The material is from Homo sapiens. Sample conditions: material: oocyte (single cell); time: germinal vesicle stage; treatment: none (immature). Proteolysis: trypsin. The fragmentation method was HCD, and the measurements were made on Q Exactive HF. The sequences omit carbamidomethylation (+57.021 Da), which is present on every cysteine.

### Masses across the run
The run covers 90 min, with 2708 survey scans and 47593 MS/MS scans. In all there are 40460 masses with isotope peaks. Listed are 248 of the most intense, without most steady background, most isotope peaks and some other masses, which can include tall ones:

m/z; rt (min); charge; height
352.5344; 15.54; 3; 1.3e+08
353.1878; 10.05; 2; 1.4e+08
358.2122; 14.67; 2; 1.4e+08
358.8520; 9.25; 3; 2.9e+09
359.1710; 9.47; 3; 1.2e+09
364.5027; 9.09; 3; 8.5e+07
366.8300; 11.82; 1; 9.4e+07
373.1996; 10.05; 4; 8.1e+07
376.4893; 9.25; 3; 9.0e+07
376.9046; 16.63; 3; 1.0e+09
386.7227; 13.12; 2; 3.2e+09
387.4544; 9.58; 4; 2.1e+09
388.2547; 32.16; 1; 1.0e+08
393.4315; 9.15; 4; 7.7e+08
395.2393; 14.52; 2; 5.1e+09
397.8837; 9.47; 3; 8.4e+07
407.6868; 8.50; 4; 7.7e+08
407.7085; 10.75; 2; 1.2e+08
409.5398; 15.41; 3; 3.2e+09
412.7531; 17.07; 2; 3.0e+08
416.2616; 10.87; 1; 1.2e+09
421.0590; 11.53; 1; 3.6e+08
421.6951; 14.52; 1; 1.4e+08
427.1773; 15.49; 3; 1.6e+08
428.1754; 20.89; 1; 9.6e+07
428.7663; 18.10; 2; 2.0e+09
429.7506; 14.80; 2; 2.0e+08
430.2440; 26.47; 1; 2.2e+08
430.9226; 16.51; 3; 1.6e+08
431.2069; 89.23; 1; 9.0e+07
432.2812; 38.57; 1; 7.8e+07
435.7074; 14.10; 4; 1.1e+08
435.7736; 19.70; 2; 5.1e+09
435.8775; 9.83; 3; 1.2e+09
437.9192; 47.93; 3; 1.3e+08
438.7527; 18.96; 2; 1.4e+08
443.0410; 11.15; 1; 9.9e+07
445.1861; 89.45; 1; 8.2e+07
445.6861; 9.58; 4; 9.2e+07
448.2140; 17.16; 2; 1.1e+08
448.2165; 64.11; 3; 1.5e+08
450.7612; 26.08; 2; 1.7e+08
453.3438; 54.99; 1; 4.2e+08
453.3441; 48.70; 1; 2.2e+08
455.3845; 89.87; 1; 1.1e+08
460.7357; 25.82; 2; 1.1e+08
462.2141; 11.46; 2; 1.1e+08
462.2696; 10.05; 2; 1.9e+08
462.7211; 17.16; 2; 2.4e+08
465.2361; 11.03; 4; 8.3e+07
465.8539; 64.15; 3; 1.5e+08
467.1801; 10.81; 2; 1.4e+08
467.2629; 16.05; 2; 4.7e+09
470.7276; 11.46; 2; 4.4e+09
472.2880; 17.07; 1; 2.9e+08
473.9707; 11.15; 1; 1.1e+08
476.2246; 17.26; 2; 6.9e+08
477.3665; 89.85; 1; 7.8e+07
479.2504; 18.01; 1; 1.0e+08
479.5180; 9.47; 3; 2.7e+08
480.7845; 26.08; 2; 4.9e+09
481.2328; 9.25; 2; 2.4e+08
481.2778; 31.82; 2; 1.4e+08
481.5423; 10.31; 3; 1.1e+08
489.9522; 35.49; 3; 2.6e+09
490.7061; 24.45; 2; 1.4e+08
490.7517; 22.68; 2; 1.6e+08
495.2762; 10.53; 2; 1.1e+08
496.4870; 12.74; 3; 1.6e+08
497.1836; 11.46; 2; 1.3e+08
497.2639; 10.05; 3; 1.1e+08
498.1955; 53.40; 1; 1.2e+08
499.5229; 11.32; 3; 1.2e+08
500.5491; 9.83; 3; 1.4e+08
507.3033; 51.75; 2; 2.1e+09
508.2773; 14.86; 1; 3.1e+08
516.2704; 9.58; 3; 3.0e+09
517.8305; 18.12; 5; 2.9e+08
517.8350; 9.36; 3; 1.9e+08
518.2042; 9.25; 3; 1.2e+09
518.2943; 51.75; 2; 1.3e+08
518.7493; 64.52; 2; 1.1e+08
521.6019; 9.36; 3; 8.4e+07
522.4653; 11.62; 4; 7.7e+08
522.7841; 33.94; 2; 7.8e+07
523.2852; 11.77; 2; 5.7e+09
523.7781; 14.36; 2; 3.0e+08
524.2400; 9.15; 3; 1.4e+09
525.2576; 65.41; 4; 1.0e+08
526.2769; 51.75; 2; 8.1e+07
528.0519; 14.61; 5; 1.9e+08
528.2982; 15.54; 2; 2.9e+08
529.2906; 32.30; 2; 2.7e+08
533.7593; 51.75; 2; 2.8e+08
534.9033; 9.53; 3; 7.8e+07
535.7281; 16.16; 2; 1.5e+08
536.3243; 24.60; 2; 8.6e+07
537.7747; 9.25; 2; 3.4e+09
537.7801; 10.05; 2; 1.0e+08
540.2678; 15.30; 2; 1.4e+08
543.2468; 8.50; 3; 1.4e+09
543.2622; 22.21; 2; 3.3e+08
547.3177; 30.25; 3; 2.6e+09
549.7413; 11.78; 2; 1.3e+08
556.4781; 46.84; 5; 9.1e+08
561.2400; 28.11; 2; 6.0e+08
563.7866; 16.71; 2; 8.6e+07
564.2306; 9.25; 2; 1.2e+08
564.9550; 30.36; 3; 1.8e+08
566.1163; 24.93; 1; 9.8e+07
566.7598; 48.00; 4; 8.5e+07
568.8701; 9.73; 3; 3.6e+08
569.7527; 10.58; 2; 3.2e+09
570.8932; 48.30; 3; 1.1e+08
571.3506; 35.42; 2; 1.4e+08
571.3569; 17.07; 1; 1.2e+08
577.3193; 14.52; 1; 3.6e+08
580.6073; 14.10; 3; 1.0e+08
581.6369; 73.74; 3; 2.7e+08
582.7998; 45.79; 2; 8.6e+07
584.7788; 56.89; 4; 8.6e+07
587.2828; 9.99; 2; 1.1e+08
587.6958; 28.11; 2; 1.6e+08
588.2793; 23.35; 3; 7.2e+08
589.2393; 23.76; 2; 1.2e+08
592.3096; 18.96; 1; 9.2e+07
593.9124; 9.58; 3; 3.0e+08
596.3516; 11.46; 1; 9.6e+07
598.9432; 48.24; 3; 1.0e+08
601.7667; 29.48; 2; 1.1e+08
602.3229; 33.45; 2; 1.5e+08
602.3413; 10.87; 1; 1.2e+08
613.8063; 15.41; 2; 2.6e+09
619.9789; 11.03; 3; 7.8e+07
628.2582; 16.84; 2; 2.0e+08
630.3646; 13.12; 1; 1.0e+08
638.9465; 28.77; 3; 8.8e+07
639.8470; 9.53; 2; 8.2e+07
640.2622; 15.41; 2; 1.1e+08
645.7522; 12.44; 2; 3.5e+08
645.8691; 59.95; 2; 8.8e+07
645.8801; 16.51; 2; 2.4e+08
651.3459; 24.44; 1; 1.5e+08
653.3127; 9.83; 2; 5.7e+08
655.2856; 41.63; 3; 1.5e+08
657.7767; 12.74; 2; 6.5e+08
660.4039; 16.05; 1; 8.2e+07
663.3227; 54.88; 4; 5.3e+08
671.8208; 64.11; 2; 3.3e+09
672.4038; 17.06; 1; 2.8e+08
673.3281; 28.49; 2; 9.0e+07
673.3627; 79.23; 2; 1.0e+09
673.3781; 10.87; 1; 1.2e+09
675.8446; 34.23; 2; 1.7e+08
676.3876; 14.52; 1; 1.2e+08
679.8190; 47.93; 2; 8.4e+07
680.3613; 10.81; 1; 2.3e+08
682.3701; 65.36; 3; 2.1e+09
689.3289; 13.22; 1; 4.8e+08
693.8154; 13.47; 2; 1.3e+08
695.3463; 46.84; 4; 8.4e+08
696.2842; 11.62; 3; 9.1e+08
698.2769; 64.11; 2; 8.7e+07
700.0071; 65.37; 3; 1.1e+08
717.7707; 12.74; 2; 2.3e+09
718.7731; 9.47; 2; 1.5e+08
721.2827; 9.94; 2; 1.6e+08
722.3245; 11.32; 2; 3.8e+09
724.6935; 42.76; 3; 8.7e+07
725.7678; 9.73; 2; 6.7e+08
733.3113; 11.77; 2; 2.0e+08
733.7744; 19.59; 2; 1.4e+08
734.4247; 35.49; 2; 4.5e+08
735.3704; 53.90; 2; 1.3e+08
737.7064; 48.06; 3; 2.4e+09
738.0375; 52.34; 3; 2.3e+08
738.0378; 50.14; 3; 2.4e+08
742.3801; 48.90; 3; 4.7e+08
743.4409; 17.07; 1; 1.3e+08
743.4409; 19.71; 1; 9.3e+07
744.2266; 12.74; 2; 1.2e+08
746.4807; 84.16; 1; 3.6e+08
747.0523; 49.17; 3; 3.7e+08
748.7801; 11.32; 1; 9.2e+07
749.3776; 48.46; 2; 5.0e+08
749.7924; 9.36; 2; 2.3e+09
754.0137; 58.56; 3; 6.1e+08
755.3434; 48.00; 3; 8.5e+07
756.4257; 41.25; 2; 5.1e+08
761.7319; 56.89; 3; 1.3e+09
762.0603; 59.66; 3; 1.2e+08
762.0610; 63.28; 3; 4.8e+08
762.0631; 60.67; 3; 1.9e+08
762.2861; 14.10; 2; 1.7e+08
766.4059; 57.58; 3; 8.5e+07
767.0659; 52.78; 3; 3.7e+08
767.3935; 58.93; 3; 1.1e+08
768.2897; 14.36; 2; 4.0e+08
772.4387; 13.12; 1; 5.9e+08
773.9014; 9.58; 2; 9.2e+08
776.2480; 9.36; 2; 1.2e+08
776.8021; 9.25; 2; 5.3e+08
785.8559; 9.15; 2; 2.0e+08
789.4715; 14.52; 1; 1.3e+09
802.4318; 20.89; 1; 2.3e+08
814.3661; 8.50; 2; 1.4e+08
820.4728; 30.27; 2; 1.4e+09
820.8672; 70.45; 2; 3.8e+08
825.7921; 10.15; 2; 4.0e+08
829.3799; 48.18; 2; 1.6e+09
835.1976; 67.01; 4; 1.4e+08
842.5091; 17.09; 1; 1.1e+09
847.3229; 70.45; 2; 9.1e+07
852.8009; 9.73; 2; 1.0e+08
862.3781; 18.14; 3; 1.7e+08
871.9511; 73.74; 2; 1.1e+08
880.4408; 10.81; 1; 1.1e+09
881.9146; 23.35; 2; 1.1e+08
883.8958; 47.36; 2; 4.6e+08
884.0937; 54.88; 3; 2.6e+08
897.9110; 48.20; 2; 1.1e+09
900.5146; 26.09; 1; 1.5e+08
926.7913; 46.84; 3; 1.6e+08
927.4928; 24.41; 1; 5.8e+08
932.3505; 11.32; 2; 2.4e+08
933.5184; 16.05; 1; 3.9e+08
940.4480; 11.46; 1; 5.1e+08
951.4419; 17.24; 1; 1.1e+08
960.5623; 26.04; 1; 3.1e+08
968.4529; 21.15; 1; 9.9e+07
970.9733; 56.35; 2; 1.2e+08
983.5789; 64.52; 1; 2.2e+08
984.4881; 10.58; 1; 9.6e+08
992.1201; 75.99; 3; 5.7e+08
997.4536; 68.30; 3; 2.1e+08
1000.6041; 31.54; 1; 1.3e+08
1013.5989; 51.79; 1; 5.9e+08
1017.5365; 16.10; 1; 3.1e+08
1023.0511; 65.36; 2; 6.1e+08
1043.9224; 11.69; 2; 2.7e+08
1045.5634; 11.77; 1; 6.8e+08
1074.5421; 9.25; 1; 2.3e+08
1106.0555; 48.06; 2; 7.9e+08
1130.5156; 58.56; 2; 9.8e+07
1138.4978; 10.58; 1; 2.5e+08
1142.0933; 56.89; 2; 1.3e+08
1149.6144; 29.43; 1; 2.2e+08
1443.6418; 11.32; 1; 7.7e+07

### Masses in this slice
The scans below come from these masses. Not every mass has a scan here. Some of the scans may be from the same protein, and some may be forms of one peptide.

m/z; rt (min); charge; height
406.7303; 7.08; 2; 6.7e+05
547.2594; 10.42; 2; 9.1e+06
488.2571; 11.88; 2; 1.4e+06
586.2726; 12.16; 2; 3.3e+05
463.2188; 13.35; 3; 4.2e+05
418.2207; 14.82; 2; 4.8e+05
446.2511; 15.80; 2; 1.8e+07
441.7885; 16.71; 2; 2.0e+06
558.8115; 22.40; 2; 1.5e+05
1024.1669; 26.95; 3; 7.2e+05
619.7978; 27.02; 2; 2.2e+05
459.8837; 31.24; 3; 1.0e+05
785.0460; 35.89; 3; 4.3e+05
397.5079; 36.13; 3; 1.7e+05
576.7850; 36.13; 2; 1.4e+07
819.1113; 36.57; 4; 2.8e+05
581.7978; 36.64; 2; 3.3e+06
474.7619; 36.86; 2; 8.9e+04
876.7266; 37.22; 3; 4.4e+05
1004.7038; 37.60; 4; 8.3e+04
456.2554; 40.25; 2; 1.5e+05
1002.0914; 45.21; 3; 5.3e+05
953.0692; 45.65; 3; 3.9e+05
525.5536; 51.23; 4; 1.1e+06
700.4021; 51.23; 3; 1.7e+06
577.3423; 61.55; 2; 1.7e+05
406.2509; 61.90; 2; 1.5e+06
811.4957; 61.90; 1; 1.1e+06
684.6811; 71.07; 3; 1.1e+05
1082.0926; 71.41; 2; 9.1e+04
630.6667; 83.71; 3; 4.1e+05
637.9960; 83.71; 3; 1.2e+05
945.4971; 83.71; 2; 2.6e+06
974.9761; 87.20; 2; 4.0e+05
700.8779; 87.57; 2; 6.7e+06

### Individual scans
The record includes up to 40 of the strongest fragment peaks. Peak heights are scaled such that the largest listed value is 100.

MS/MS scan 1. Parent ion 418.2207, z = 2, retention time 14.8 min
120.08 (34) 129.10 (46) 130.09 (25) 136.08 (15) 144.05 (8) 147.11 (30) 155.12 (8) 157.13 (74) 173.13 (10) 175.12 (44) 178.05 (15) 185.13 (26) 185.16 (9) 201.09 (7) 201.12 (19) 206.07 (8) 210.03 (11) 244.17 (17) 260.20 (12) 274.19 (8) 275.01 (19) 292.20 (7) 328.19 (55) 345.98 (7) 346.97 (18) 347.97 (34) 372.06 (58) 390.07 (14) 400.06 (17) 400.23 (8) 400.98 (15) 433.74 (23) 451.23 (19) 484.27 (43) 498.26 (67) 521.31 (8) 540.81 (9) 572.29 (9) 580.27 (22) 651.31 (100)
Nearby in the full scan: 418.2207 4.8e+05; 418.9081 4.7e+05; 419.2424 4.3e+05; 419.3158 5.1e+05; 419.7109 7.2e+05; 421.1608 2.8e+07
Top hit: ALAEFER
Estimated probability: 95%
Source protein: Astacin-like metalloendopeptidase (ASTL, Q6HA08)
Peak assignments: 175.12 y1 +R; 451.23 y3 +FE; 580.27 y4 +E; 651.31 y5 +A; 185.13 b2 +AL; 157.13 a2; 120.08 immonium F

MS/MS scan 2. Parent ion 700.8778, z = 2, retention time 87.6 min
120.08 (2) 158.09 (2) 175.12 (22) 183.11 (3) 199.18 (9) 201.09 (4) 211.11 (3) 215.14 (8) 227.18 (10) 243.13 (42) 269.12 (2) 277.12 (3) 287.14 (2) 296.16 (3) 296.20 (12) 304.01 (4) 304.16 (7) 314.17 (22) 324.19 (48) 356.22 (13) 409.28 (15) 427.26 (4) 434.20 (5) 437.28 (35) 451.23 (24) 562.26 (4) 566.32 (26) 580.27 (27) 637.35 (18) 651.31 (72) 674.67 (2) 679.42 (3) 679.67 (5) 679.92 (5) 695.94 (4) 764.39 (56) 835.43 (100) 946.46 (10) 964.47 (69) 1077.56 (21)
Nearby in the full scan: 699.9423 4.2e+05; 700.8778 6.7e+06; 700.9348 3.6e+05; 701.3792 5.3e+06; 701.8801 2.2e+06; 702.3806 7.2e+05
Compared with scan 1, the neutral mass is about 565.31 Da heavier. Recurring here: scan 1's y1, y3, y4 and y5.
Top hit: (pyro)-QVILEALAEFER
Estimated probability: 99%
Source protein: Astacin-like metalloendopeptidase (ASTL, Q6HA08)
Peak assignments: 175.12 y1 +R; 304.16 y2 +E; 451.23 y3 +F; 580.27 y4 +E; 651.31 y5 +A; 764.39 y6 +L; 835.43 y7 +A; 964.47 y8 +E; 1077.56 y9 +L; 211.11 b2 +(pyro)-QV; 324.19 b3 +I; 437.28 b4 +L; 566.32 b5 +E; 637.35 b6 +A; 158.09 y1-NH3; 287.14 y2-NH3; 434.20 y3-NH3; 562.26 y4-H2O; 946.46 y8-H2O; 183.11 a2; 296.20 a3; 409.28 a4; 199.18 internal-IL-CO; 201.09 internal-EA; 215.14 internal-LE-CO; 227.18 internal-IL; 243.13 internal-LE; 277.12 internal-EF; 296.16 internal-LEA-H2O; 314.17 internal-LEA; 356.22 internal-ILE; 427.26 internal-ILEA; 120.08 immonium F

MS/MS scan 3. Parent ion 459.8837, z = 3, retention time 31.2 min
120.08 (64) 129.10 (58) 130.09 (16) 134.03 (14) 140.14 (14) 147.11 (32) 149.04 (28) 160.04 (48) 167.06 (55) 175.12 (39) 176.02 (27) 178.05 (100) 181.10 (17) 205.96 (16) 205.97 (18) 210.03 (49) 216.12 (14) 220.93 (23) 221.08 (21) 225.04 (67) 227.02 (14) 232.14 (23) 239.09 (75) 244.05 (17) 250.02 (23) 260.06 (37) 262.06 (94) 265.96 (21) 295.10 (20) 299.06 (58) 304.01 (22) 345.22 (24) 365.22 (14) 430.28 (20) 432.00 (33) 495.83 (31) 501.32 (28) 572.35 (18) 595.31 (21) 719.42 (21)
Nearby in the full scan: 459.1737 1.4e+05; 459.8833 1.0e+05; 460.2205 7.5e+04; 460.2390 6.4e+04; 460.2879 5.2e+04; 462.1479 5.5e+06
Top hit: SEEEMAAEAAALR
Estimated probability: 90%
Source protein: Bis(5'-adenosyl)-triphosphatase (FHIT, P49789)
Peak assignments: 175.12 y1 +R; 430.28 y4 +AAL; 501.32 y5 +A

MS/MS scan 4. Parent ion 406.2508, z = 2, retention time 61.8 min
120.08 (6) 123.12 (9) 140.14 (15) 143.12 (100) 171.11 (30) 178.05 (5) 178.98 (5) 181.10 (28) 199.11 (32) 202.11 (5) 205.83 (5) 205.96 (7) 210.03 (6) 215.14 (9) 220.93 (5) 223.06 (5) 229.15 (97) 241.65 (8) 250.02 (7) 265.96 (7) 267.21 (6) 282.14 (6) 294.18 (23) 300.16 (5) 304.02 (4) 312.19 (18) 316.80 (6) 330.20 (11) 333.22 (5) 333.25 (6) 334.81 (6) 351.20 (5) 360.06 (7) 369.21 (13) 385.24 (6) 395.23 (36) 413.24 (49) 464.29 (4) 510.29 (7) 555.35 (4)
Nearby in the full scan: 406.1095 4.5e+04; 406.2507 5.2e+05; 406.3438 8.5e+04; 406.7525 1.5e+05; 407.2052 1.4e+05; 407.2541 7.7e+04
Top hit: GLPTITPL
Estimated probability: 95%
Source protein: Astacin-like metalloendopeptidase (ASTL, Q6HA08)
Peak assignments: 229.15 y2 +PL; 330.20 y3 +T; 171.11 b2 +GL; 369.21 b4 +PT; 312.19 y3-H2O; 351.20 b4-H2O; 464.29 b5-H2O; 143.12 a2; 181.10 internal-PT-H2O; 199.11 internal-PT; 215.14 internal-TI; 413.24 internal-PTIT; 510.29 internal-PTITP

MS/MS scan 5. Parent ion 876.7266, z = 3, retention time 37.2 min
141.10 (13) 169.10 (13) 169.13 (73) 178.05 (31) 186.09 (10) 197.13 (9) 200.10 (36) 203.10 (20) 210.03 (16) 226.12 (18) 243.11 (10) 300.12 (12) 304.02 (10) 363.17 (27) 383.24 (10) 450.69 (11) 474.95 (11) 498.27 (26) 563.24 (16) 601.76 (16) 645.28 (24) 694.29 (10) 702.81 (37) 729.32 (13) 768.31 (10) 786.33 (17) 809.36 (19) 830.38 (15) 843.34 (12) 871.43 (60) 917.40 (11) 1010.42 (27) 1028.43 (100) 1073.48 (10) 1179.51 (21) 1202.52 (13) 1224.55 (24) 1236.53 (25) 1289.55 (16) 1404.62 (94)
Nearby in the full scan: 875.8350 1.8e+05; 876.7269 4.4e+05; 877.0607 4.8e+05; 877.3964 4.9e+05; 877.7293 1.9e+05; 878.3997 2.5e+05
Top hit: SPDPSGSSAGGQPVPAGPGESPHGWESP
Estimated probability: 90%
Source protein: Astacin-like metalloendopeptidase (ASTL, Q6HA08)
Peak assignments: 203.10 y2 +SP; 809.36 y7; 1179.51 y11; 1236.53 y12 +G; 1404.62 y14 +PA; 702.81 y14 2+; 300.12 b3 +SPD; 786.33 b9; 843.34 b10 +G; 1028.43 b12 +GQ; 1224.55 b14 +PV; 694.29 y6-H2O; 1289.55 y13-H2O; 645.28 y13-H2O 2+; 768.31 b9-H2O; 1010.42 b12-H2O; 141.10 internal-PA-CO; 169.10 internal-PA; 169.13 internal-PV-CO; 186.09 internal-GQ; 197.13 internal-PV; 226.12 internal-QP; 243.11 internal-GGQ

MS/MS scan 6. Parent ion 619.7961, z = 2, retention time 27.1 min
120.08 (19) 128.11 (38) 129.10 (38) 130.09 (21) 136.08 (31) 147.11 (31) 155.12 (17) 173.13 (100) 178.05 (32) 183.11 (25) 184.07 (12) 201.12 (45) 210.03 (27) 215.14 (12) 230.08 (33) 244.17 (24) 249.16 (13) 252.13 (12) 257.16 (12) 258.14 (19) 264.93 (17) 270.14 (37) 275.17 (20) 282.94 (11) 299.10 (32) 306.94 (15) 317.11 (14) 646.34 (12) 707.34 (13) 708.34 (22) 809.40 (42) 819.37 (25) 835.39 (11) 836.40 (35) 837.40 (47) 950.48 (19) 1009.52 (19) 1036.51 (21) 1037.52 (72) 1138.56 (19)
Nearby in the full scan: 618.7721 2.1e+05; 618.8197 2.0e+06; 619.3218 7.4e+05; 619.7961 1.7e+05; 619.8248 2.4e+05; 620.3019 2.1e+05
Top hit: NDSIYEELQK
Estimated probability: 90%
Source protein: Bis(5'-adenosyl)-triphosphatase (FHIT, P49789)
Peak assignments: 147.11 y1 +K; 275.17 y2 +Q; 646.34 y5 +EEL; 809.40 y6 +Y; 1009.52 y8 +SI; 230.08 b2 +ND; 317.11 b3 +S; 129.10 y1-H2O; 130.09 y1-NH3; 257.16 y2-H2O; 258.14 y2-NH3; 299.10 b3-H2O; 136.08 immonium Y

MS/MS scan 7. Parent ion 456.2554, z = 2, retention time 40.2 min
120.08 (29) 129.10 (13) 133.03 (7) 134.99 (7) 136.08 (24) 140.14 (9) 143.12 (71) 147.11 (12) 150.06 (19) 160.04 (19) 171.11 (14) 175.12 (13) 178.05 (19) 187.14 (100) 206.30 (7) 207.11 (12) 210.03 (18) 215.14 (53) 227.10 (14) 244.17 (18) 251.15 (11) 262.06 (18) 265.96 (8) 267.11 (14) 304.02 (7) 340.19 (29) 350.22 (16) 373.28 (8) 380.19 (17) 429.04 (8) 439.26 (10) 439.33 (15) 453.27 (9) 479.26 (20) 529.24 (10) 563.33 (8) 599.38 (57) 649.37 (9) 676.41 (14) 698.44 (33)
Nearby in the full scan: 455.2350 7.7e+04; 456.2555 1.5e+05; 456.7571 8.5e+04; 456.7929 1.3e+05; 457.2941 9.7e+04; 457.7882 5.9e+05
Top hit: GIVLHELM
Estimated probability: 65%
Source protein: Astacin-like metalloendopeptidase (ASTL, Q6HA08), if the peptide is right
Peak assignments: 150.06 y1 +M; 529.24 y4 +HEL; 171.11 b2 +GI; 649.37 b6; 143.12 a2

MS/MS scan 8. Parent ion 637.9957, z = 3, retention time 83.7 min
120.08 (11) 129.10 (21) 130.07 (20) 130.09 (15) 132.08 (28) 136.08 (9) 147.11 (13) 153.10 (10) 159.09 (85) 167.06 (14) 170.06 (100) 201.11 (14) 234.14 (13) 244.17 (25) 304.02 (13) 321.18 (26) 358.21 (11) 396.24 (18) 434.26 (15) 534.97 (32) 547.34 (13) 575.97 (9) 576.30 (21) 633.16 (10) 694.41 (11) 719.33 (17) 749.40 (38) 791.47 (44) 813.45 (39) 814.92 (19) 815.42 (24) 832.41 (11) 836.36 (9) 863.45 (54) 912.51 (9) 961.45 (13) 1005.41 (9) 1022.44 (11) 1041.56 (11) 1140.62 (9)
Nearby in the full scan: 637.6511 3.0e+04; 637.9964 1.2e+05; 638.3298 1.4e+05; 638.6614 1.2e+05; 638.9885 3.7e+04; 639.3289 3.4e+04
Top hit: WPMGGSGVVEVPFLLSSK and a sodium ion in place of a proton (+21.982 Da), position not fixed by the fragments
Estimated probability: 90%
Source protein: Astacin-like metalloendopeptidase (ASTL, Q6HA08)
Peak assignments: 147.11 y1 +K; 234.14 y2 +S; 321.18 y3 +S; 434.26 y4 +L; 547.34 y5 +L; 694.41 y6 +F; 791.47 y7 +P; 396.24 y7 2+; 1041.56 y9 +E(na)V; 1140.62 y10 +V; 749.40 y15 2+; 814.92 y16 2+ +M; 863.45 y17 2+ +P; 575.97 y17 3+; 1022.44 b10; 129.10 y1-H2O; 130.09 y1-NH3; 358.21 internal-PFL; 120.08 immonium F; 159.09 immonium W; 815.42 y16 2+ isotope

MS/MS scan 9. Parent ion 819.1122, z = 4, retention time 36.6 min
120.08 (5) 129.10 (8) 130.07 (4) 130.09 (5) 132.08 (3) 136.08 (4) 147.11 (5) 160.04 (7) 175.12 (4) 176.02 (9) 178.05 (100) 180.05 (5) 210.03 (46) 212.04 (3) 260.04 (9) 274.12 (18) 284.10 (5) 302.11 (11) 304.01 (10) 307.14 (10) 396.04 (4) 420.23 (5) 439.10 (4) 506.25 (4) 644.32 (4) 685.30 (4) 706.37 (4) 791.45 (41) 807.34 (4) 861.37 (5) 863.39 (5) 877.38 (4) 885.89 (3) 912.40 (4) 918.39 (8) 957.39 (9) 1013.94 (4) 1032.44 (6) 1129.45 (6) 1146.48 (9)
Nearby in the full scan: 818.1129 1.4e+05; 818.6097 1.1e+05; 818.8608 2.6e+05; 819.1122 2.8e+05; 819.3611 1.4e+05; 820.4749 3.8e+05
Top hit: DWSDEPLKECHINECLVNNGGCSHICK picked at isotope +2
Estimated probability: 90%
Source protein: Very low-density lipoprotein receptor (VLDLR, P98155)
Peak assignments: 147.11 y1 +K; 307.14 y2 +C; 420.23 y3 +I; 644.32 y5 +SH; 861.37 y7 +GC; 918.39 y8 +G; 1032.44 y9 +N; 1146.48 y10 +N; 302.11 b2 +DW; 877.38 b14 2+; 957.39 b15 2+ +C; 1013.94 b16 2+ +L; 129.10 y1-H2O; 130.09 y1-NH3; 1129.45 y10-NH3; 284.10 b2-H2O; 274.12 a2

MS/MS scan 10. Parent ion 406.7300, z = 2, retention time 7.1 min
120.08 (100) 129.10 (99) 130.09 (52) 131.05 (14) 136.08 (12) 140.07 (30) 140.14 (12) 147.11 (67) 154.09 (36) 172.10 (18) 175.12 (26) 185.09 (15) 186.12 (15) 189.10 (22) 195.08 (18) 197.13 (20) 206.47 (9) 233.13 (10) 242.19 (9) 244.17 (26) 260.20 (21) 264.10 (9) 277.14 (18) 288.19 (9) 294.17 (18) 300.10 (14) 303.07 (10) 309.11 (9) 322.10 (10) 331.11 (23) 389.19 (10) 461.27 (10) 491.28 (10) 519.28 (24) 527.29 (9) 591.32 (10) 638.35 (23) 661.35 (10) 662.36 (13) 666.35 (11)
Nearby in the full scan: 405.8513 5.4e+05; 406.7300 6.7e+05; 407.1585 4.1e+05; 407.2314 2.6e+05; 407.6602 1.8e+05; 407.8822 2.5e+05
Top hit: HRPGAFK
Estimated probability: 90%
Source protein: Myeloid-derived growth factor (MYDGF, Q969H8)
Peak assignments: 147.11 y1 +K; 294.17 b2 +HR; 519.28 b5 +PGA; 666.35 b6 +F; 129.10 y1-H2O; 130.09 y1-NH3; 277.14 b2-NH3; 491.28 a5; 638.35 a6; 120.08 immonium F

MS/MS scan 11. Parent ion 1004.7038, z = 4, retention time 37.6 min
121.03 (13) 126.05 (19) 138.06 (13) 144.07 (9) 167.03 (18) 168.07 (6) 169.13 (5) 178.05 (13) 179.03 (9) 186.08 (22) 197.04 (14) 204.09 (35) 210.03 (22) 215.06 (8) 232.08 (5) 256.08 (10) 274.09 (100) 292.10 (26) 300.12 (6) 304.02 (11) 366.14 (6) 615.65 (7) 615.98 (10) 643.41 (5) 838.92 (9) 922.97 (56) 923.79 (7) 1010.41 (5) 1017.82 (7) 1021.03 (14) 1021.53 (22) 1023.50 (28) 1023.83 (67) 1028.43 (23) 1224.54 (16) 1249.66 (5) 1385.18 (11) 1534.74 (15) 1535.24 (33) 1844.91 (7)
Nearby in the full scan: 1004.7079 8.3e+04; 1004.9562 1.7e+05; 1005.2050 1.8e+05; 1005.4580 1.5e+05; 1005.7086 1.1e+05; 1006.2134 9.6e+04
Top hit: no confident match

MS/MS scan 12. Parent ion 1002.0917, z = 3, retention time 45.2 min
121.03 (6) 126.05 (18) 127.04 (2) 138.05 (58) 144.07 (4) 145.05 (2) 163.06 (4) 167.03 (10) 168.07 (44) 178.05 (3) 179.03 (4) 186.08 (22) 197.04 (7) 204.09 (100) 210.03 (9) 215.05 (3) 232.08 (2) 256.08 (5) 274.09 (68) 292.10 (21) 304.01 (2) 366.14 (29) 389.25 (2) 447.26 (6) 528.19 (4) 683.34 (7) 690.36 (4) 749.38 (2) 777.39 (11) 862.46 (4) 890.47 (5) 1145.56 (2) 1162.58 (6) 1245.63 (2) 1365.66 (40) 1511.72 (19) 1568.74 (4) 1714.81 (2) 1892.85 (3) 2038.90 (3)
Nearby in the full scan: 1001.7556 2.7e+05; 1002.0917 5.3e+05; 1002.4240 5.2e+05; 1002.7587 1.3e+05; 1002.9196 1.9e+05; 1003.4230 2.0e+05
Top hit: WNLSASDITR with an N-glycan of about 1841 Da, composition not settled, taking the precursor as the M+1 isotope peak
Estimated probability: 90%
Source protein: Astacin-like metalloendopeptidase (ASTL, Q6HA08)
Peak assignments: 389.25 y3 +ITR; 749.38 y7; 862.46 y8 +L; 138.05 oxonium HexNAc fragment; 144.07 oxonium HexNAc fragment; 168.07 oxonium HexNAc-2H2O; 186.08 oxonium HexNAc-H2O; 204.09 oxonium HexNAc; 274.09 oxonium NeuAc-H2O; 292.10 oxonium NeuAc; 366.14 oxonium HexHexNAc; 528.19 oxonium Hex2HexNAc; 683.34 Y1 2+; 1162.58 Y0; 1365.66 Y1; 1511.72 Y1+Fuc; 1568.74 Y2; 1714.81 Y2+Fuc; 1892.85 Y4

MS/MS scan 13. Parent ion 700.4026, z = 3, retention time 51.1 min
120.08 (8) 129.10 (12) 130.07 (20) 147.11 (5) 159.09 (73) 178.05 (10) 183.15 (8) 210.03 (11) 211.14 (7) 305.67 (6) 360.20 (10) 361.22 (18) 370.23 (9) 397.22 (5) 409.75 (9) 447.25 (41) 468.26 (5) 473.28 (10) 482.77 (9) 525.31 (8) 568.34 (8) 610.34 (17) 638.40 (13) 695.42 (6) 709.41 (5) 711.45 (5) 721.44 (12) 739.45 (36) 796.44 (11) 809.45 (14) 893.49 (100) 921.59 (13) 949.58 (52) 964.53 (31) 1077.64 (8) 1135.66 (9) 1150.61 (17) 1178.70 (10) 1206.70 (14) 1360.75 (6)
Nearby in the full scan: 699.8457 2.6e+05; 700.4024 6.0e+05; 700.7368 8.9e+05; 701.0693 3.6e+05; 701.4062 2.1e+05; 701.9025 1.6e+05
Top hit: RGLPTITPLWAPSVHIGQR
Estimated probability: 99%
Source protein: Astacin-like metalloendopeptidase (ASTL, Q6HA08)
Peak assignments: 360.20 y3 +GQR; 473.28 y4 +I; 610.34 y5 +H; 305.67 y5 2+; 709.41 y6 +V; 796.44 y7 +S; 893.49 y8 +P; 447.25 y8 2+; 964.53 y9 +A; 482.77 y9 2+; 1150.61 y10 +W; 1360.75 y12 +PL; 525.31 b5; 638.40 b6 +I; 739.45 b7 +T; 370.23 b7 2+; 949.58 b9 +PL; 1135.66 b10 +W; 568.34 b10 2+; 1206.70 b11 +A; 721.44 b7-H2O; 361.22 b7-H2O 2+; 409.75 b8-H2O 2+; 711.45 a7; 921.59 a9; 1178.70 a11; 183.15 internal-LP-CO; 211.14 internal-LP; 397.22 internal-PLW; 468.26 internal-PLWA; 159.09 immonium W

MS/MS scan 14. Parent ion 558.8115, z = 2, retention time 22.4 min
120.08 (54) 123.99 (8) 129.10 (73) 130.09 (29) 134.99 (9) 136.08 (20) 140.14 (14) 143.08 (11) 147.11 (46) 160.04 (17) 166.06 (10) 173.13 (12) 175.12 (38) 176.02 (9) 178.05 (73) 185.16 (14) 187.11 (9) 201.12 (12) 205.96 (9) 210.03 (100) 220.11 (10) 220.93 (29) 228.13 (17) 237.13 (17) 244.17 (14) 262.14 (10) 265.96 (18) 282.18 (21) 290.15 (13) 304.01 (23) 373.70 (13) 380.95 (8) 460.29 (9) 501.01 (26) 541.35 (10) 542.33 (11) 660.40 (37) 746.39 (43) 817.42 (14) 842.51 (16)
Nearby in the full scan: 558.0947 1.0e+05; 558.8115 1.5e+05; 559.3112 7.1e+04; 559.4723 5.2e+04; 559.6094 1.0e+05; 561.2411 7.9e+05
Top hit: VSLAPTCLQK
Estimated probability: 80%
Source protein: Astacin-like metalloendopeptidase (ASTL, Q6HA08), if the peptide is right
Peak assignments: 147.11 y1 +K; 746.39 y6; 373.70 y6 2+; 817.42 y7 +A; 187.11 b2 +VS; 129.10 y1-H2O; 130.09 y1-NH3; 282.18 b3-H2O

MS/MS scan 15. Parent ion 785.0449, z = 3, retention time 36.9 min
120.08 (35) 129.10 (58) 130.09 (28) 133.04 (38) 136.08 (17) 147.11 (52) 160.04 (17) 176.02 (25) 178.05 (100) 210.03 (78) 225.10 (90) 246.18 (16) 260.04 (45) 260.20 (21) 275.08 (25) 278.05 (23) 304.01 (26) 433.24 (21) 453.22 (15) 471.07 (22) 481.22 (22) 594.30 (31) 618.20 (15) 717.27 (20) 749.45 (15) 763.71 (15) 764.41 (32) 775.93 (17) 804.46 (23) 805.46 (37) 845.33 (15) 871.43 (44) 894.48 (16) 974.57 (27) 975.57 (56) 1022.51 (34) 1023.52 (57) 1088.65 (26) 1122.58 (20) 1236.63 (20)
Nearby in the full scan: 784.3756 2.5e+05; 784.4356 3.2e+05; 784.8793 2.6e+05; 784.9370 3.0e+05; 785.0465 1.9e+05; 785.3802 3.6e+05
Top hit: SHMM(ox)DVQGSTQDSAIKDFVLK
Estimated probability: 50%
Other candidates: SHM(ox)MDVQGSTQDSAIKDFVLK, 40%
Source protein: Protein disulfide-isomerase A4 (PDIA4, P13667)
Peak assignments for the first candidate: 147.11 y1 +K; 260.20 y2 +L; 749.45 y6; 225.10 b2 +SH; 618.20 b5 +MM(ox)D; 717.27 b6 +V; 845.33 b7 +Q; 129.10 y1-H2O; 130.09 y1-NH3; 763.71 precursor-CH4SO 3+; 120.08 immonium F
Likely also present: GGQTHLGLPVFNTVK (2+), giving 246.18 y2; 481.22 b5; 594.30 b6; 764.41 b8; 804.46 y7; 974.57 y9

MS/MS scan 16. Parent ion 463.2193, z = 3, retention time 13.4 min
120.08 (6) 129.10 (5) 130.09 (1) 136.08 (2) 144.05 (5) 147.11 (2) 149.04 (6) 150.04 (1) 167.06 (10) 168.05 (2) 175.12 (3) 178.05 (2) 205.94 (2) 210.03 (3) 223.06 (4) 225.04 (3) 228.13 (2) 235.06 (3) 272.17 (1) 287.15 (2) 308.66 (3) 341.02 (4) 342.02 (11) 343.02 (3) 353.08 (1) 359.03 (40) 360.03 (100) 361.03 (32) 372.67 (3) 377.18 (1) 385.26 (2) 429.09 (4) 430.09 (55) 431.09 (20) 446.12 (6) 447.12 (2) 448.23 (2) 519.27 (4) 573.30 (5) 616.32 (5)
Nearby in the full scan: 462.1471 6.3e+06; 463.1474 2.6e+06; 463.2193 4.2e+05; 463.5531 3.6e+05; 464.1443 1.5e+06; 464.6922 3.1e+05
Top hit: HDKEDFPASWR
Estimated probability: 90%
Source protein: Bis(5'-adenosyl)-triphosphatase (FHIT, P49789)
Peak assignments: 175.12 y1 +R; 448.23 y3 +SW; 519.27 y4 +A; 616.32 y5 +P; 308.66 y5 2+; 120.08 immonium F

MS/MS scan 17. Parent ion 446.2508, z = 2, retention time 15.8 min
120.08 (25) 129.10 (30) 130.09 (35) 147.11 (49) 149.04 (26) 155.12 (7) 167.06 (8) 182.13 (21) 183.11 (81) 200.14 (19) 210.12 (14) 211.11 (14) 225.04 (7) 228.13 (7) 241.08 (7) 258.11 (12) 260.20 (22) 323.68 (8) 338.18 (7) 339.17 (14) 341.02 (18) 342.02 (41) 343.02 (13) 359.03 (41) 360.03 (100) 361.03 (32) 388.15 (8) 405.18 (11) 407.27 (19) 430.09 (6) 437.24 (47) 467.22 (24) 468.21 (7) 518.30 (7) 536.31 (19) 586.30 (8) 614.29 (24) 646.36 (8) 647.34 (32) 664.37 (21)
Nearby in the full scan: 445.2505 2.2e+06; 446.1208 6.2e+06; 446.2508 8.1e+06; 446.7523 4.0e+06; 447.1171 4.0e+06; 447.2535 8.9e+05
Top hit: QVQEFLK
Estimated probability: 99%
Source protein: Protein disulfide-isomerase A4 (PDIA4, P13667)
Peak assignments: 147.11 y1 +K; 260.20 y2 +L; 407.27 y3 +F; 536.31 y4 +E; 664.37 y5 +Q; 228.13 b2 +QV; 129.10 y1-H2O; 130.09 y1-NH3; 518.30 y4-H2O; 646.36 y5-H2O; 647.34 y5-NH3; 323.68 y5-H2O 2+; 210.12 b2-H2O; 211.11 b2-NH3; 338.18 b3-H2O; 339.17 b3-NH3; 467.22 b4-H2O; 468.21 b4-NH3; 614.29 b5-H2O; 200.14 a2; 437.24 precursor-H2O 2+; 258.11 internal-QE; 405.18 internal-QEF; 120.08 immonium F

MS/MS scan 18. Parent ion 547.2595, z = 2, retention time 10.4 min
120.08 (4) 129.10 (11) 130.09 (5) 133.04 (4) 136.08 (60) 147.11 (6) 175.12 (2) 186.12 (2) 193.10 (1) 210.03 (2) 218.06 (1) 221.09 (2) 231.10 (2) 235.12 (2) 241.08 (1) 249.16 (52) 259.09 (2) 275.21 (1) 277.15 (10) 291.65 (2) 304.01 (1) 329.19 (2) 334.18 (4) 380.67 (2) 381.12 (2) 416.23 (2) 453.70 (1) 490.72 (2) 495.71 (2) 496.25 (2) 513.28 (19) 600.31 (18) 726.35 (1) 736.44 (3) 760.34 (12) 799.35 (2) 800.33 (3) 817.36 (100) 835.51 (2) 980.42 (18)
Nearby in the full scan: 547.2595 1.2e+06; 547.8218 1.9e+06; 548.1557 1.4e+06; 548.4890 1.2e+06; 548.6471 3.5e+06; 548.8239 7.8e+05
Top hit: LYGCSPSGPR
Estimated probability: 99%
Source protein: Astacin-like metalloendopeptidase (ASTL, Q6HA08)
Peak assignments: 175.12 y1 +R; 329.19 y3 +GP; 416.23 y4 +S; 513.28 y5 +P; 600.31 y6 +S; 760.34 y7 +C; 380.67 y7 2+; 817.36 y8 +G; 980.42 y9 +Y; 490.72 y9 2+; 277.15 b2 +LY; 334.18 b3 +G; 496.25 y5-NH3; 291.65 y6-H2O 2+; 799.35 y8-H2O; 800.33 y8-NH3; 249.16 a2; 193.10 internal-YG-CO; 218.06 internal-GC; 221.09 internal-YG; 381.12 internal-YGC; 133.04 immonium C(cam); 136.08 immonium Y

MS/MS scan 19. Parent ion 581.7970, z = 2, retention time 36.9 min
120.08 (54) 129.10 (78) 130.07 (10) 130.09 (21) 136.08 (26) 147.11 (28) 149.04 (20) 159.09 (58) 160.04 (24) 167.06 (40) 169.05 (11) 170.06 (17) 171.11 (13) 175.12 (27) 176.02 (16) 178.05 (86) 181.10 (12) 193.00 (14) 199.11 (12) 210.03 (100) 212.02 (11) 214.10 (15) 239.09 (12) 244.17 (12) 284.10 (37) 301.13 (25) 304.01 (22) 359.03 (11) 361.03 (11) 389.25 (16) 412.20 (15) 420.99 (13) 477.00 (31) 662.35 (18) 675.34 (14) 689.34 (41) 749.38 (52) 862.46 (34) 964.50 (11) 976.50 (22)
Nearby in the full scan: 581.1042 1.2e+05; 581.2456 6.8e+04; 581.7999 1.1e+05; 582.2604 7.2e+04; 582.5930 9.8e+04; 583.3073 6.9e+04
Top hit: WNLSASDITR
Estimated probability: 99%
Source protein: Astacin-like metalloendopeptidase (ASTL, Q6HA08)
Peak assignments: 175.12 y1 +R; 389.25 y3 +IT; 662.35 y6 +ASD; 749.38 y7 +S; 862.46 y8 +L; 976.50 y9 +N; 301.13 b2 +WN; 284.10 b2-NH3; 159.09 immonium W

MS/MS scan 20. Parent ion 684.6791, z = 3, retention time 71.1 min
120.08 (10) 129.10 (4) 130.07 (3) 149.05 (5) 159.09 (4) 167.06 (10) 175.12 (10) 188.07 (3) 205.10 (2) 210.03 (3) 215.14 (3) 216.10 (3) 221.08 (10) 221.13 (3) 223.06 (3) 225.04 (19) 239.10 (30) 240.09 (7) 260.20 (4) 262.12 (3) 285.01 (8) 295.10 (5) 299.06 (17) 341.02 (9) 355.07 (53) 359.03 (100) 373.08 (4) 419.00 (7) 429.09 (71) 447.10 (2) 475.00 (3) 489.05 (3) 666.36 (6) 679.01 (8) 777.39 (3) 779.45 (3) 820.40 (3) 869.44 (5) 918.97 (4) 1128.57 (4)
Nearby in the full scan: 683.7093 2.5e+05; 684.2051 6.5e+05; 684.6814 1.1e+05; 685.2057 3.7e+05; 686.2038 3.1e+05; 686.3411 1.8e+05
Top hit: not identified

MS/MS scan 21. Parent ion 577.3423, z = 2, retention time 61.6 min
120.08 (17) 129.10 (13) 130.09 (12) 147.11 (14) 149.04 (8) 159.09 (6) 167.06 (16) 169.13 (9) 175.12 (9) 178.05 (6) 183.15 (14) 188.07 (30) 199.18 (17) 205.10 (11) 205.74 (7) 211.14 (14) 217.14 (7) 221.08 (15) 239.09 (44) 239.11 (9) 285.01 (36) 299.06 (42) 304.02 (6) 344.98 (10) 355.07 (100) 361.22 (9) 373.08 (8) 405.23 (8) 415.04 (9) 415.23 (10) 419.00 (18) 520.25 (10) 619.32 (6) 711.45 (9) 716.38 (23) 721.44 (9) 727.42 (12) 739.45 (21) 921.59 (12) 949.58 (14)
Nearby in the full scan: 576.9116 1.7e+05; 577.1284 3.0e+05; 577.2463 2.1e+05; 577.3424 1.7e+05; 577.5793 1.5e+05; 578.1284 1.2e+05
Top hit: RGLPTITPLW
Estimated probability: 40%
Source protein: Astacin-like metalloendopeptidase (ASTL, Q6HA08), if the peptide is right
Peak assignments: 205.10 y1 +W; 415.23 y3 +PL; 739.45 b7; 949.58 b9 +PL; 721.44 b7-H2O; 361.22 b7-H2O 2+; 711.45 a7; 921.59 a9; 159.09 immonium W

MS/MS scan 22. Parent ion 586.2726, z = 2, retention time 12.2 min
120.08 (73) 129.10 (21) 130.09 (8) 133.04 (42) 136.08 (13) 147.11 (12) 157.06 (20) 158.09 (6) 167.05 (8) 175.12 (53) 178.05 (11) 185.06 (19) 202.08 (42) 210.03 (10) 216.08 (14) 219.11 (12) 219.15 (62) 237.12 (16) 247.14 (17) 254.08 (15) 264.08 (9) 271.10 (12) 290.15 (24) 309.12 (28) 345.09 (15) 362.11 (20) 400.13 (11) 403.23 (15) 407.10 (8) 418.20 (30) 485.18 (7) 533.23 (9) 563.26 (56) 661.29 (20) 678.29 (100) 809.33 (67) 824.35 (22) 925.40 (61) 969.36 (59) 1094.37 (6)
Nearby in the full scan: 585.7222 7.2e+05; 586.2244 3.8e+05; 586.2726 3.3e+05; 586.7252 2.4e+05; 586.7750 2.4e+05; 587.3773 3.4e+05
Top hit: FVTYQDQRD
Estimated probability: 99%
Source protein: Astacin-like metalloendopeptidase (ASTL, Q6HA08)
Peak assignments: 290.15 y2 +RD; 418.20 y3 +Q; 533.23 y4 +D; 661.29 y5 +Q; 824.35 y6 +Y; 925.40 y7 +T; 247.14 b2 +FV; 219.15 a2; 120.08 immonium F; 136.08 immonium Y

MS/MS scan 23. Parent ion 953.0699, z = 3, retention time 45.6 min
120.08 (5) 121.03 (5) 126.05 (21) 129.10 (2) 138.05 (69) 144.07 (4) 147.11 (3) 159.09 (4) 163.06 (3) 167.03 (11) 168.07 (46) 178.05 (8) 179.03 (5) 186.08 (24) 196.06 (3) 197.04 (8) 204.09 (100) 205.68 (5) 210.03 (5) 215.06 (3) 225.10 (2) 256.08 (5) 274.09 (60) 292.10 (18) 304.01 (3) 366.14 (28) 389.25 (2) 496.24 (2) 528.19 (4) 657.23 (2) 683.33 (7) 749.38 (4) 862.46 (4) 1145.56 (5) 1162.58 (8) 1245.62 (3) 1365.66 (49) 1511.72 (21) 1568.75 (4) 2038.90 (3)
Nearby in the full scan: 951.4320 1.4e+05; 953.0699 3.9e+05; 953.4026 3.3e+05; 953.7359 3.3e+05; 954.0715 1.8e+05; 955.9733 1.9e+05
Top hit: WN(HexNAc3Hex4Fuc1NeuAc1)LSASDITR
Estimated probability: 90%
Source protein: Astacin-like metalloendopeptidase (ASTL, Q6HA08)
Peak assignments: 389.25 y3 +ITR; 749.38 y7; 862.46 y8 +L; 138.05 oxonium HexNAc fragment; 144.07 oxonium HexNAc fragment; 168.07 oxonium HexNAc-2H2O; 186.08 oxonium HexNAc-H2O; 204.09 oxonium HexNAc; 274.09 oxonium NeuAc-H2O; 292.10 oxonium NeuAc; 366.14 oxonium HexHexNAc; 528.19 oxonium Hex2HexNAc; 657.23 oxonium HexHexNAcNeuAc; 683.33 Y1 2+; 1162.58 Y0; 1365.66 Y1; 1511.72 Y1+Fuc; 1568.75 Y2; 159.09 immonium W

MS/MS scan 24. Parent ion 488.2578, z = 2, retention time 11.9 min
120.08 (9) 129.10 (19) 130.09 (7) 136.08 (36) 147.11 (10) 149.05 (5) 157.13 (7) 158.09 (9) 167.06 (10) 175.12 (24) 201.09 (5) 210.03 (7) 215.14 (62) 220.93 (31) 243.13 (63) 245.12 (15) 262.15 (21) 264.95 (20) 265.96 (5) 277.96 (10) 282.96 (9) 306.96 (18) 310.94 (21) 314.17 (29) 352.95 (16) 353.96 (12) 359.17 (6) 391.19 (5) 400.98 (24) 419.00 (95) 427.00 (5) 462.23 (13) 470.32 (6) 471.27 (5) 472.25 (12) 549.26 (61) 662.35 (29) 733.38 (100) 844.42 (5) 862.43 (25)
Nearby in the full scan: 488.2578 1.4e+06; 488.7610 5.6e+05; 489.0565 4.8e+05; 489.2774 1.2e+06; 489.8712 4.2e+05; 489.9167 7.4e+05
Top hit: LEALSAESR
Estimated probability: 99%
Source protein: Astacin-like metalloendopeptidase (ASTL, Q6HA08)
Peak assignments: 175.12 y1 +R; 262.15 y2 +S; 391.19 y3 +E; 462.23 y4 +A; 549.26 y5 +S; 662.35 y6 +L; 733.38 y7 +A; 862.43 y8 +E; 243.13 b2 +LE; 314.17 b3 +A; 158.09 y1-NH3; 245.12 y2-NH3; 844.42 y8-H2O; 215.14 a2; 201.09 internal-EA

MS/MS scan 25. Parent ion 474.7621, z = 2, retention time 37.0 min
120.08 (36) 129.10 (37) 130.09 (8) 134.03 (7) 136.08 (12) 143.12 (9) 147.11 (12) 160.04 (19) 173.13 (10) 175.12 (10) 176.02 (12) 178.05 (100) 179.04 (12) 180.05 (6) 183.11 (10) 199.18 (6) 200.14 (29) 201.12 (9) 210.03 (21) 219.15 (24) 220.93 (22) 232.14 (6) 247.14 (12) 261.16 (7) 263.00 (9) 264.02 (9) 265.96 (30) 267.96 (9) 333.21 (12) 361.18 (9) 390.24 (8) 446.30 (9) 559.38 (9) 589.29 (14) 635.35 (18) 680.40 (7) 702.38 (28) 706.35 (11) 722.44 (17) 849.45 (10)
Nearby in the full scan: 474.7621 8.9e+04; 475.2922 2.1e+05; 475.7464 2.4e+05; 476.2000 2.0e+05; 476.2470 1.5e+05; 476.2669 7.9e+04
Top hit: VFLLDEGR
Estimated probability: 99%
Source protein: Tudor domain-containing protein 6 (TDRD6, O60522)
Peak assignments: 175.12 y1 +R; 232.14 y2 +G; 361.18 y3 +E; 589.29 y5 +LD; 702.38 y6 +L; 849.45 y7 +F; 247.14 b2 +VF; 219.15 a2; 120.08 immonium F

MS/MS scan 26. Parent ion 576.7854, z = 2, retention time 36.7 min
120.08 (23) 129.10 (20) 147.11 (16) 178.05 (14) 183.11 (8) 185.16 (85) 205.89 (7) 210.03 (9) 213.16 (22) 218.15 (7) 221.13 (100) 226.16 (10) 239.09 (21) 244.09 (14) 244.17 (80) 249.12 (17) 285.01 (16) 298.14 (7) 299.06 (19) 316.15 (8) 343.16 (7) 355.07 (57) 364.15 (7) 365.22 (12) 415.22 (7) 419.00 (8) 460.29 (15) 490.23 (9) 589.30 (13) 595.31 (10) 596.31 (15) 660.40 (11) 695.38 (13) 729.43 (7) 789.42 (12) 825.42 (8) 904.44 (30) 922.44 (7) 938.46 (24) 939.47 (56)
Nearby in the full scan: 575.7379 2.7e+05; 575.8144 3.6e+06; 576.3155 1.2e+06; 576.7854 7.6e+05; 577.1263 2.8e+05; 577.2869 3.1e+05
Top hit: TFDSIVMDPK
Estimated probability: 99%
Source protein: Protein disulfide-isomerase A4 (PDIA4, P13667)
Peak assignments: 147.11 y1 +K; 244.17 y2 +P; 490.23 y4 +MD; 589.30 y5 +V; 789.42 y7 +SI; 904.44 y8 +D; 249.12 b2 +TF; 364.15 b3 +D; 129.10 y1-H2O; 226.16 y2-H2O; 221.13 a2; 298.14 internal-DSI-H2O; 316.15 internal-DSI; 415.22 internal-DSIV; 120.08 immonium F

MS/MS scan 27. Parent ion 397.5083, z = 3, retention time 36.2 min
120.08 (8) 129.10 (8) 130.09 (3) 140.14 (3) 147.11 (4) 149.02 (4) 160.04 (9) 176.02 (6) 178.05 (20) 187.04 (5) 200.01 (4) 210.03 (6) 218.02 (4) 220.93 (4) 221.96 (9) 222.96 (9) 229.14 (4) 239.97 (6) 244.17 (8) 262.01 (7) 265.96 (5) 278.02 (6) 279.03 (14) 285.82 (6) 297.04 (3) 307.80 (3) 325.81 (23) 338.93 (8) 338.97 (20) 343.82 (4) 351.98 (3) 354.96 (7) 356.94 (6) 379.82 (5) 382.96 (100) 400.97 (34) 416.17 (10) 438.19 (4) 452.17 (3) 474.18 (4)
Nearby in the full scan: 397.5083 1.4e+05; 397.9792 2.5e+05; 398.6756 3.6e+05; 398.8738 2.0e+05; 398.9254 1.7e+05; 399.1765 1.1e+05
Top hit: not identified

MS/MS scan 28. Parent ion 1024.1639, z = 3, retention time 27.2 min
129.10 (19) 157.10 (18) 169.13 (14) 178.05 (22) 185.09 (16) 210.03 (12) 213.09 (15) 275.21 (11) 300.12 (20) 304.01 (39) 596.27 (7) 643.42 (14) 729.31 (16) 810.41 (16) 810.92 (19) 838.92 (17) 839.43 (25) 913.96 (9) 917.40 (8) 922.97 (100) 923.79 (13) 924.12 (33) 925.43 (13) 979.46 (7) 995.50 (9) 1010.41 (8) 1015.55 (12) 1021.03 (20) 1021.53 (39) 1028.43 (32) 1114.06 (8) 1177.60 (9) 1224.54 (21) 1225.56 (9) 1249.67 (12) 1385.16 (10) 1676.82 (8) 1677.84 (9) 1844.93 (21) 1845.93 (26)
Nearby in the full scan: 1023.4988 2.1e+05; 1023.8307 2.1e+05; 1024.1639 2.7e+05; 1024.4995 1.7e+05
Top hit: SPDPSGSSAGGQPVPAGPGESPHGWESPALKK picked at isotope +2
Estimated probability: 90%
Source protein: Astacin-like metalloendopeptidase (ASTL, Q6HA08)
Peak assignments: 275.21 y2 +KK; 643.42 y6; 1015.55 y9 +GWE; 1249.67 y11 +PH; 810.41 y15 2+; 838.92 y16 2+ +G; 1844.93 y18 +PA; 922.97 y18 2+; 1021.03 y20 2+ +PV; 1177.60 y24 2+; 923.79 y29 3+; 185.09 b2 +SP; 300.12 b3 +D; 1028.43 b12; 1224.54 b14 +PV; 129.10 y1-H2O; 913.96 y18-H2O 2+; 1010.41 b12-H2O; 157.10 a2; 213.09 internal-PD; 810.92 y15 2+ isotope; 839.43 y16 2+ isotope; 924.12 y29 3+ isotope; 1021.53 y20 2+ isotope; 1845.93 y18 isotope

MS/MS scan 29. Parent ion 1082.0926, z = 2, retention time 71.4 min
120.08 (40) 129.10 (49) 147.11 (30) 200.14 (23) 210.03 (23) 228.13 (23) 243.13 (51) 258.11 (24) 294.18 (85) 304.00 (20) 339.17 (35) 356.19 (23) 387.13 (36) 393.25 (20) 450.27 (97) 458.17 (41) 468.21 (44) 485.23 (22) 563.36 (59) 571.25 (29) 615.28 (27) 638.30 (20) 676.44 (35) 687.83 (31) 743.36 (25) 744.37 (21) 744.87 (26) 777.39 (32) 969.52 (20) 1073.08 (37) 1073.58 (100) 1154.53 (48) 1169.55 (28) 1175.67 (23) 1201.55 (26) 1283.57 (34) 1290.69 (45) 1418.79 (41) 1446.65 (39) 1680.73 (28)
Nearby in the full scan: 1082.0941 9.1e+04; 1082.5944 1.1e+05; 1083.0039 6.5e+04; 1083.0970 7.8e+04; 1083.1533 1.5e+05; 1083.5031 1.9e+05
Top hit: QVQEFLKDGDDVIIIGVFK
Estimated probability: 99%
Source protein: Protein disulfide-isomerase A4 (PDIA4, P13667)
Peak assignments: 147.11 y1 +K; 294.18 y2 +F; 393.25 y3 +V; 450.27 y4 +G; 563.36 y5 +I; 676.44 y6 +I; 1175.67 y11; 1290.69 y12 +D; 1418.79 y13 +K; 228.13 b2 +QV; 356.19 b3 +Q; 485.23 b4 +E; 638.30 b11 2+; 687.83 b12 2+ +V; 744.37 b13 2+ +I; 129.10 y1-H2O; 339.17 b3-NH3; 468.21 b4-NH3; 615.28 b5-NH3; 200.14 a2; 1073.08 precursor-H2O 2+; 1073.58 precursor-NH3 2+; 258.11 internal-QE; 120.08 immonium F; 744.87 b13 2+ isotope

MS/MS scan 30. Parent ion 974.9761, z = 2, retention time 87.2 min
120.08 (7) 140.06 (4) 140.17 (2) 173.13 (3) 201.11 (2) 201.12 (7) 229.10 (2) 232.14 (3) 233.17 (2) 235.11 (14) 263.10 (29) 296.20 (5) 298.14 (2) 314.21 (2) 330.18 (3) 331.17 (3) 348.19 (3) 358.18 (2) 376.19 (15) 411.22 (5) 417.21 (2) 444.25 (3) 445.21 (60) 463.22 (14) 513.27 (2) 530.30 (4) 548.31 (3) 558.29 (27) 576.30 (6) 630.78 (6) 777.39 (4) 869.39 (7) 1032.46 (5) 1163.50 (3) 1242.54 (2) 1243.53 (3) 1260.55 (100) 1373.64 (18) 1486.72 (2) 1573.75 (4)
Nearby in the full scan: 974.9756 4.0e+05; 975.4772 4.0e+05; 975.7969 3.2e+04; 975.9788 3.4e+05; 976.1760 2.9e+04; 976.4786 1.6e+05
Top hit: DFISIIPMYGCFSSVGR
Estimated probability: 90%
Source protein: Astacin-like metalloendopeptidase (ASTL, Q6HA08)
Peak assignments: 232.14 y2 +GR; 869.39 y8; 1032.46 y9 +Y; 1163.50 y10 +M; 1260.55 y11 +P; 630.78 y11 2+; 1373.64 y12 +I; 1486.72 y13 +I; 1573.75 y14 +S; 263.10 b2 +DF; 376.19 b3 +I; 463.22 b4 +S; 576.30 b5 +I; 1242.54 y11-H2O; 1243.53 y11-NH3; 358.18 b3-H2O; 445.21 b4-H2O; 558.29 b5-H2O; 235.11 a2; 348.19 a3; 548.31 a5; 173.13 internal-IS-CO; 201.11 internal-PM-CO; 201.12 internal-IS; 229.10 internal-PM; 296.20 internal-ISI-H2O; 314.21 internal-ISI; 120.08 immonium F

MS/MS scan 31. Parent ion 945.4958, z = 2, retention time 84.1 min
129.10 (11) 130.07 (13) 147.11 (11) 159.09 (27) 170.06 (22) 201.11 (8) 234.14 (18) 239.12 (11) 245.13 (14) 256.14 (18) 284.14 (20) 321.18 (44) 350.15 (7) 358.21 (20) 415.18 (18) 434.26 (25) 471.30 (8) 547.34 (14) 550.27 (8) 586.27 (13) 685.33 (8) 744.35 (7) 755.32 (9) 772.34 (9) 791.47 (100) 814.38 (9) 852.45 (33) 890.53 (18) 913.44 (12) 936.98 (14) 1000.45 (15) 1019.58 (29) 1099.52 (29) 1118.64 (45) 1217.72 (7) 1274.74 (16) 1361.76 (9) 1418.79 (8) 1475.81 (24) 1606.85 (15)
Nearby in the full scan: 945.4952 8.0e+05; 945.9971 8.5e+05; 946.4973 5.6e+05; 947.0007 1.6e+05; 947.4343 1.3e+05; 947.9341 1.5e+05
Against scan 8, the neutral mass is about 21.99 Da lighter. Shared peaks include scan 8's y1, y2, y3, y4, y5 and y7. Moved by the same mass, divided by the ion's charge: that scan's b10 to 1000.45, y9 to 1019.58, y10 to 1118.64, y17 2+ to 852.45.
Top hit: WPMGGSGVVEVPFLLSSK
Estimated probability: 99%
Source protein: Astacin-like metalloendopeptidase (ASTL, Q6HA08)
Peak assignments: 147.11 y1 +K; 234.14 y2 +S; 321.18 y3 +S; 434.26 y4 +L; 547.34 y5 +L; 791.47 y7 +PF; 890.53 y8 +V; 1019.58 y9 +E; 1118.64 y10 +V; 1217.72 y11 +V; 1274.74 y12 +G; 1361.76 y13 +S; 1418.79 y14 +G; 1475.81 y15 +G; 1606.85 y16 +M; 852.45 y17 2+ +P; 284.14 b2 +WP; 415.18 b3 +M; 772.34 b8; 1000.45 b10 +VE; 1099.52 b11 +V; 129.10 y1-H2O; 256.14 a2; 744.35 a8; 936.98 precursor-NH3 2+; 245.13 internal-PF; 358.21 internal-PFL; 471.30 internal-PFLL; 159.09 immonium W

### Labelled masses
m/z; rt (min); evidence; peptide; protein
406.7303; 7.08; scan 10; HRPGAFK; MYDGF
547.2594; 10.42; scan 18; LYGCSPSGPR; ASTL
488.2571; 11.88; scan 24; LEALSAESR; ASTL
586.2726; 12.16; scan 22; FVTYQDQRD; ASTL
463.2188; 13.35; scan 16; HDKEDFPASWR; FHIT
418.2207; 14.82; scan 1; ALAEFER; ASTL
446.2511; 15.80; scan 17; QVQEFLK; PDIA4
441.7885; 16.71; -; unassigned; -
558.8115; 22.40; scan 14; VSLAPTCLQK (uncertain); ASTL, if the peptide is right
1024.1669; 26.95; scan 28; SPDPSGSSAGGQPVPAGPGESPHGWESPALKK picked at isotope +2; ASTL
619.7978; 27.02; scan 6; NDSIYEELQK; FHIT
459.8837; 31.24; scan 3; SEEEMAAEAAALR; FHIT
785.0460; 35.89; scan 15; SHMM(ox)DVQGSTQDSAIKDFVLK (site uncertain); PDIA4
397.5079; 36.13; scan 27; unassigned; -
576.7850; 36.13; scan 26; TFDSIVMDPK; PDIA4
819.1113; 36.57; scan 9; DWSDEPLKECHINECLVNNGGCSHICK picked at isotope +2; VLDLR
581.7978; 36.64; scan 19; WNLSASDITR; ASTL
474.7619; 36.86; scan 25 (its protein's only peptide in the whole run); VFLLDEGR; TDRD6 (rests on one peptide)
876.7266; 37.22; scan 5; SPDPSGSSAGGQPVPAGPGESPHGWESP; ASTL
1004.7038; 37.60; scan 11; unassigned; -
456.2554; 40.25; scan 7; GIVLHELM (uncertain); ASTL, if the peptide is right
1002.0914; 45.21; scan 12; WNLSASDITR plus an N-glycan near 1841 Da; its composition is open, taking the precursor as the M+1 isotope peak; ASTL
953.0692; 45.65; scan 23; WN(HexNAc3Hex4Fuc1NeuAc1)LSASDITR; ASTL
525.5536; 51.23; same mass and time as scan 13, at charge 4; RGLPTITPLWAPSVHIGQR; ASTL
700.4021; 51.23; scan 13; RGLPTITPLWAPSVHIGQR; ASTL
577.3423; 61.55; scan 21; RGLPTITPLW (only a guess); ASTL, if the peptide is right
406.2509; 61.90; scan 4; GLPTITPL; ASTL
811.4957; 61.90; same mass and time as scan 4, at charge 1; GLPTITPL; ASTL
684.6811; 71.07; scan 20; unassigned; -
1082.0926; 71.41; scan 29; QVQEFLKDGDDVIIIGVFK; PDIA4
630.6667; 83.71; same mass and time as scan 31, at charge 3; WPMGGSGVVEVPFLLSSK; ASTL
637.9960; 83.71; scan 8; WPMGGSGVVEVPFLLSSK plus a sodium ion in place of a proton (+21.982 Da), site not determined; ASTL
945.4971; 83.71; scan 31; WPMGGSGVVEVPFLLSSK; ASTL
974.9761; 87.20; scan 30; DFISIIPMYGCFSSVGR; ASTL
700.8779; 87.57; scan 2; (pyro)-QVILEALAEFER; ASTL

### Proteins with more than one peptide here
- Scans 1, 2, 4, 5, 8, 12, 13, 18, 19, 22, 23, 24, 28, 30 and 31: 12 peptides of Astacin-like metalloendopeptidase (ASTL, Q6HA08). These scans cover residues 94-111, 118-129, 135-159, 246-274, 278-287 and 313-353 of its 431 residues. Scans 7, 14 and 21 may belong here too.
- Scans 3, 6 and 16: 3 peptides of Bis(5'-adenosyl)-triphosphatase (FHIT, P49789). These scans cover residues 110-143 of its 147 residues.
- Scans 15, 17, 26 and 29: 4 peptides of Protein disulfide-isomerase A4 (PDIA4, P13667). These scans cover residues 295-313, 371-391 and 534-543 of its 645 residues.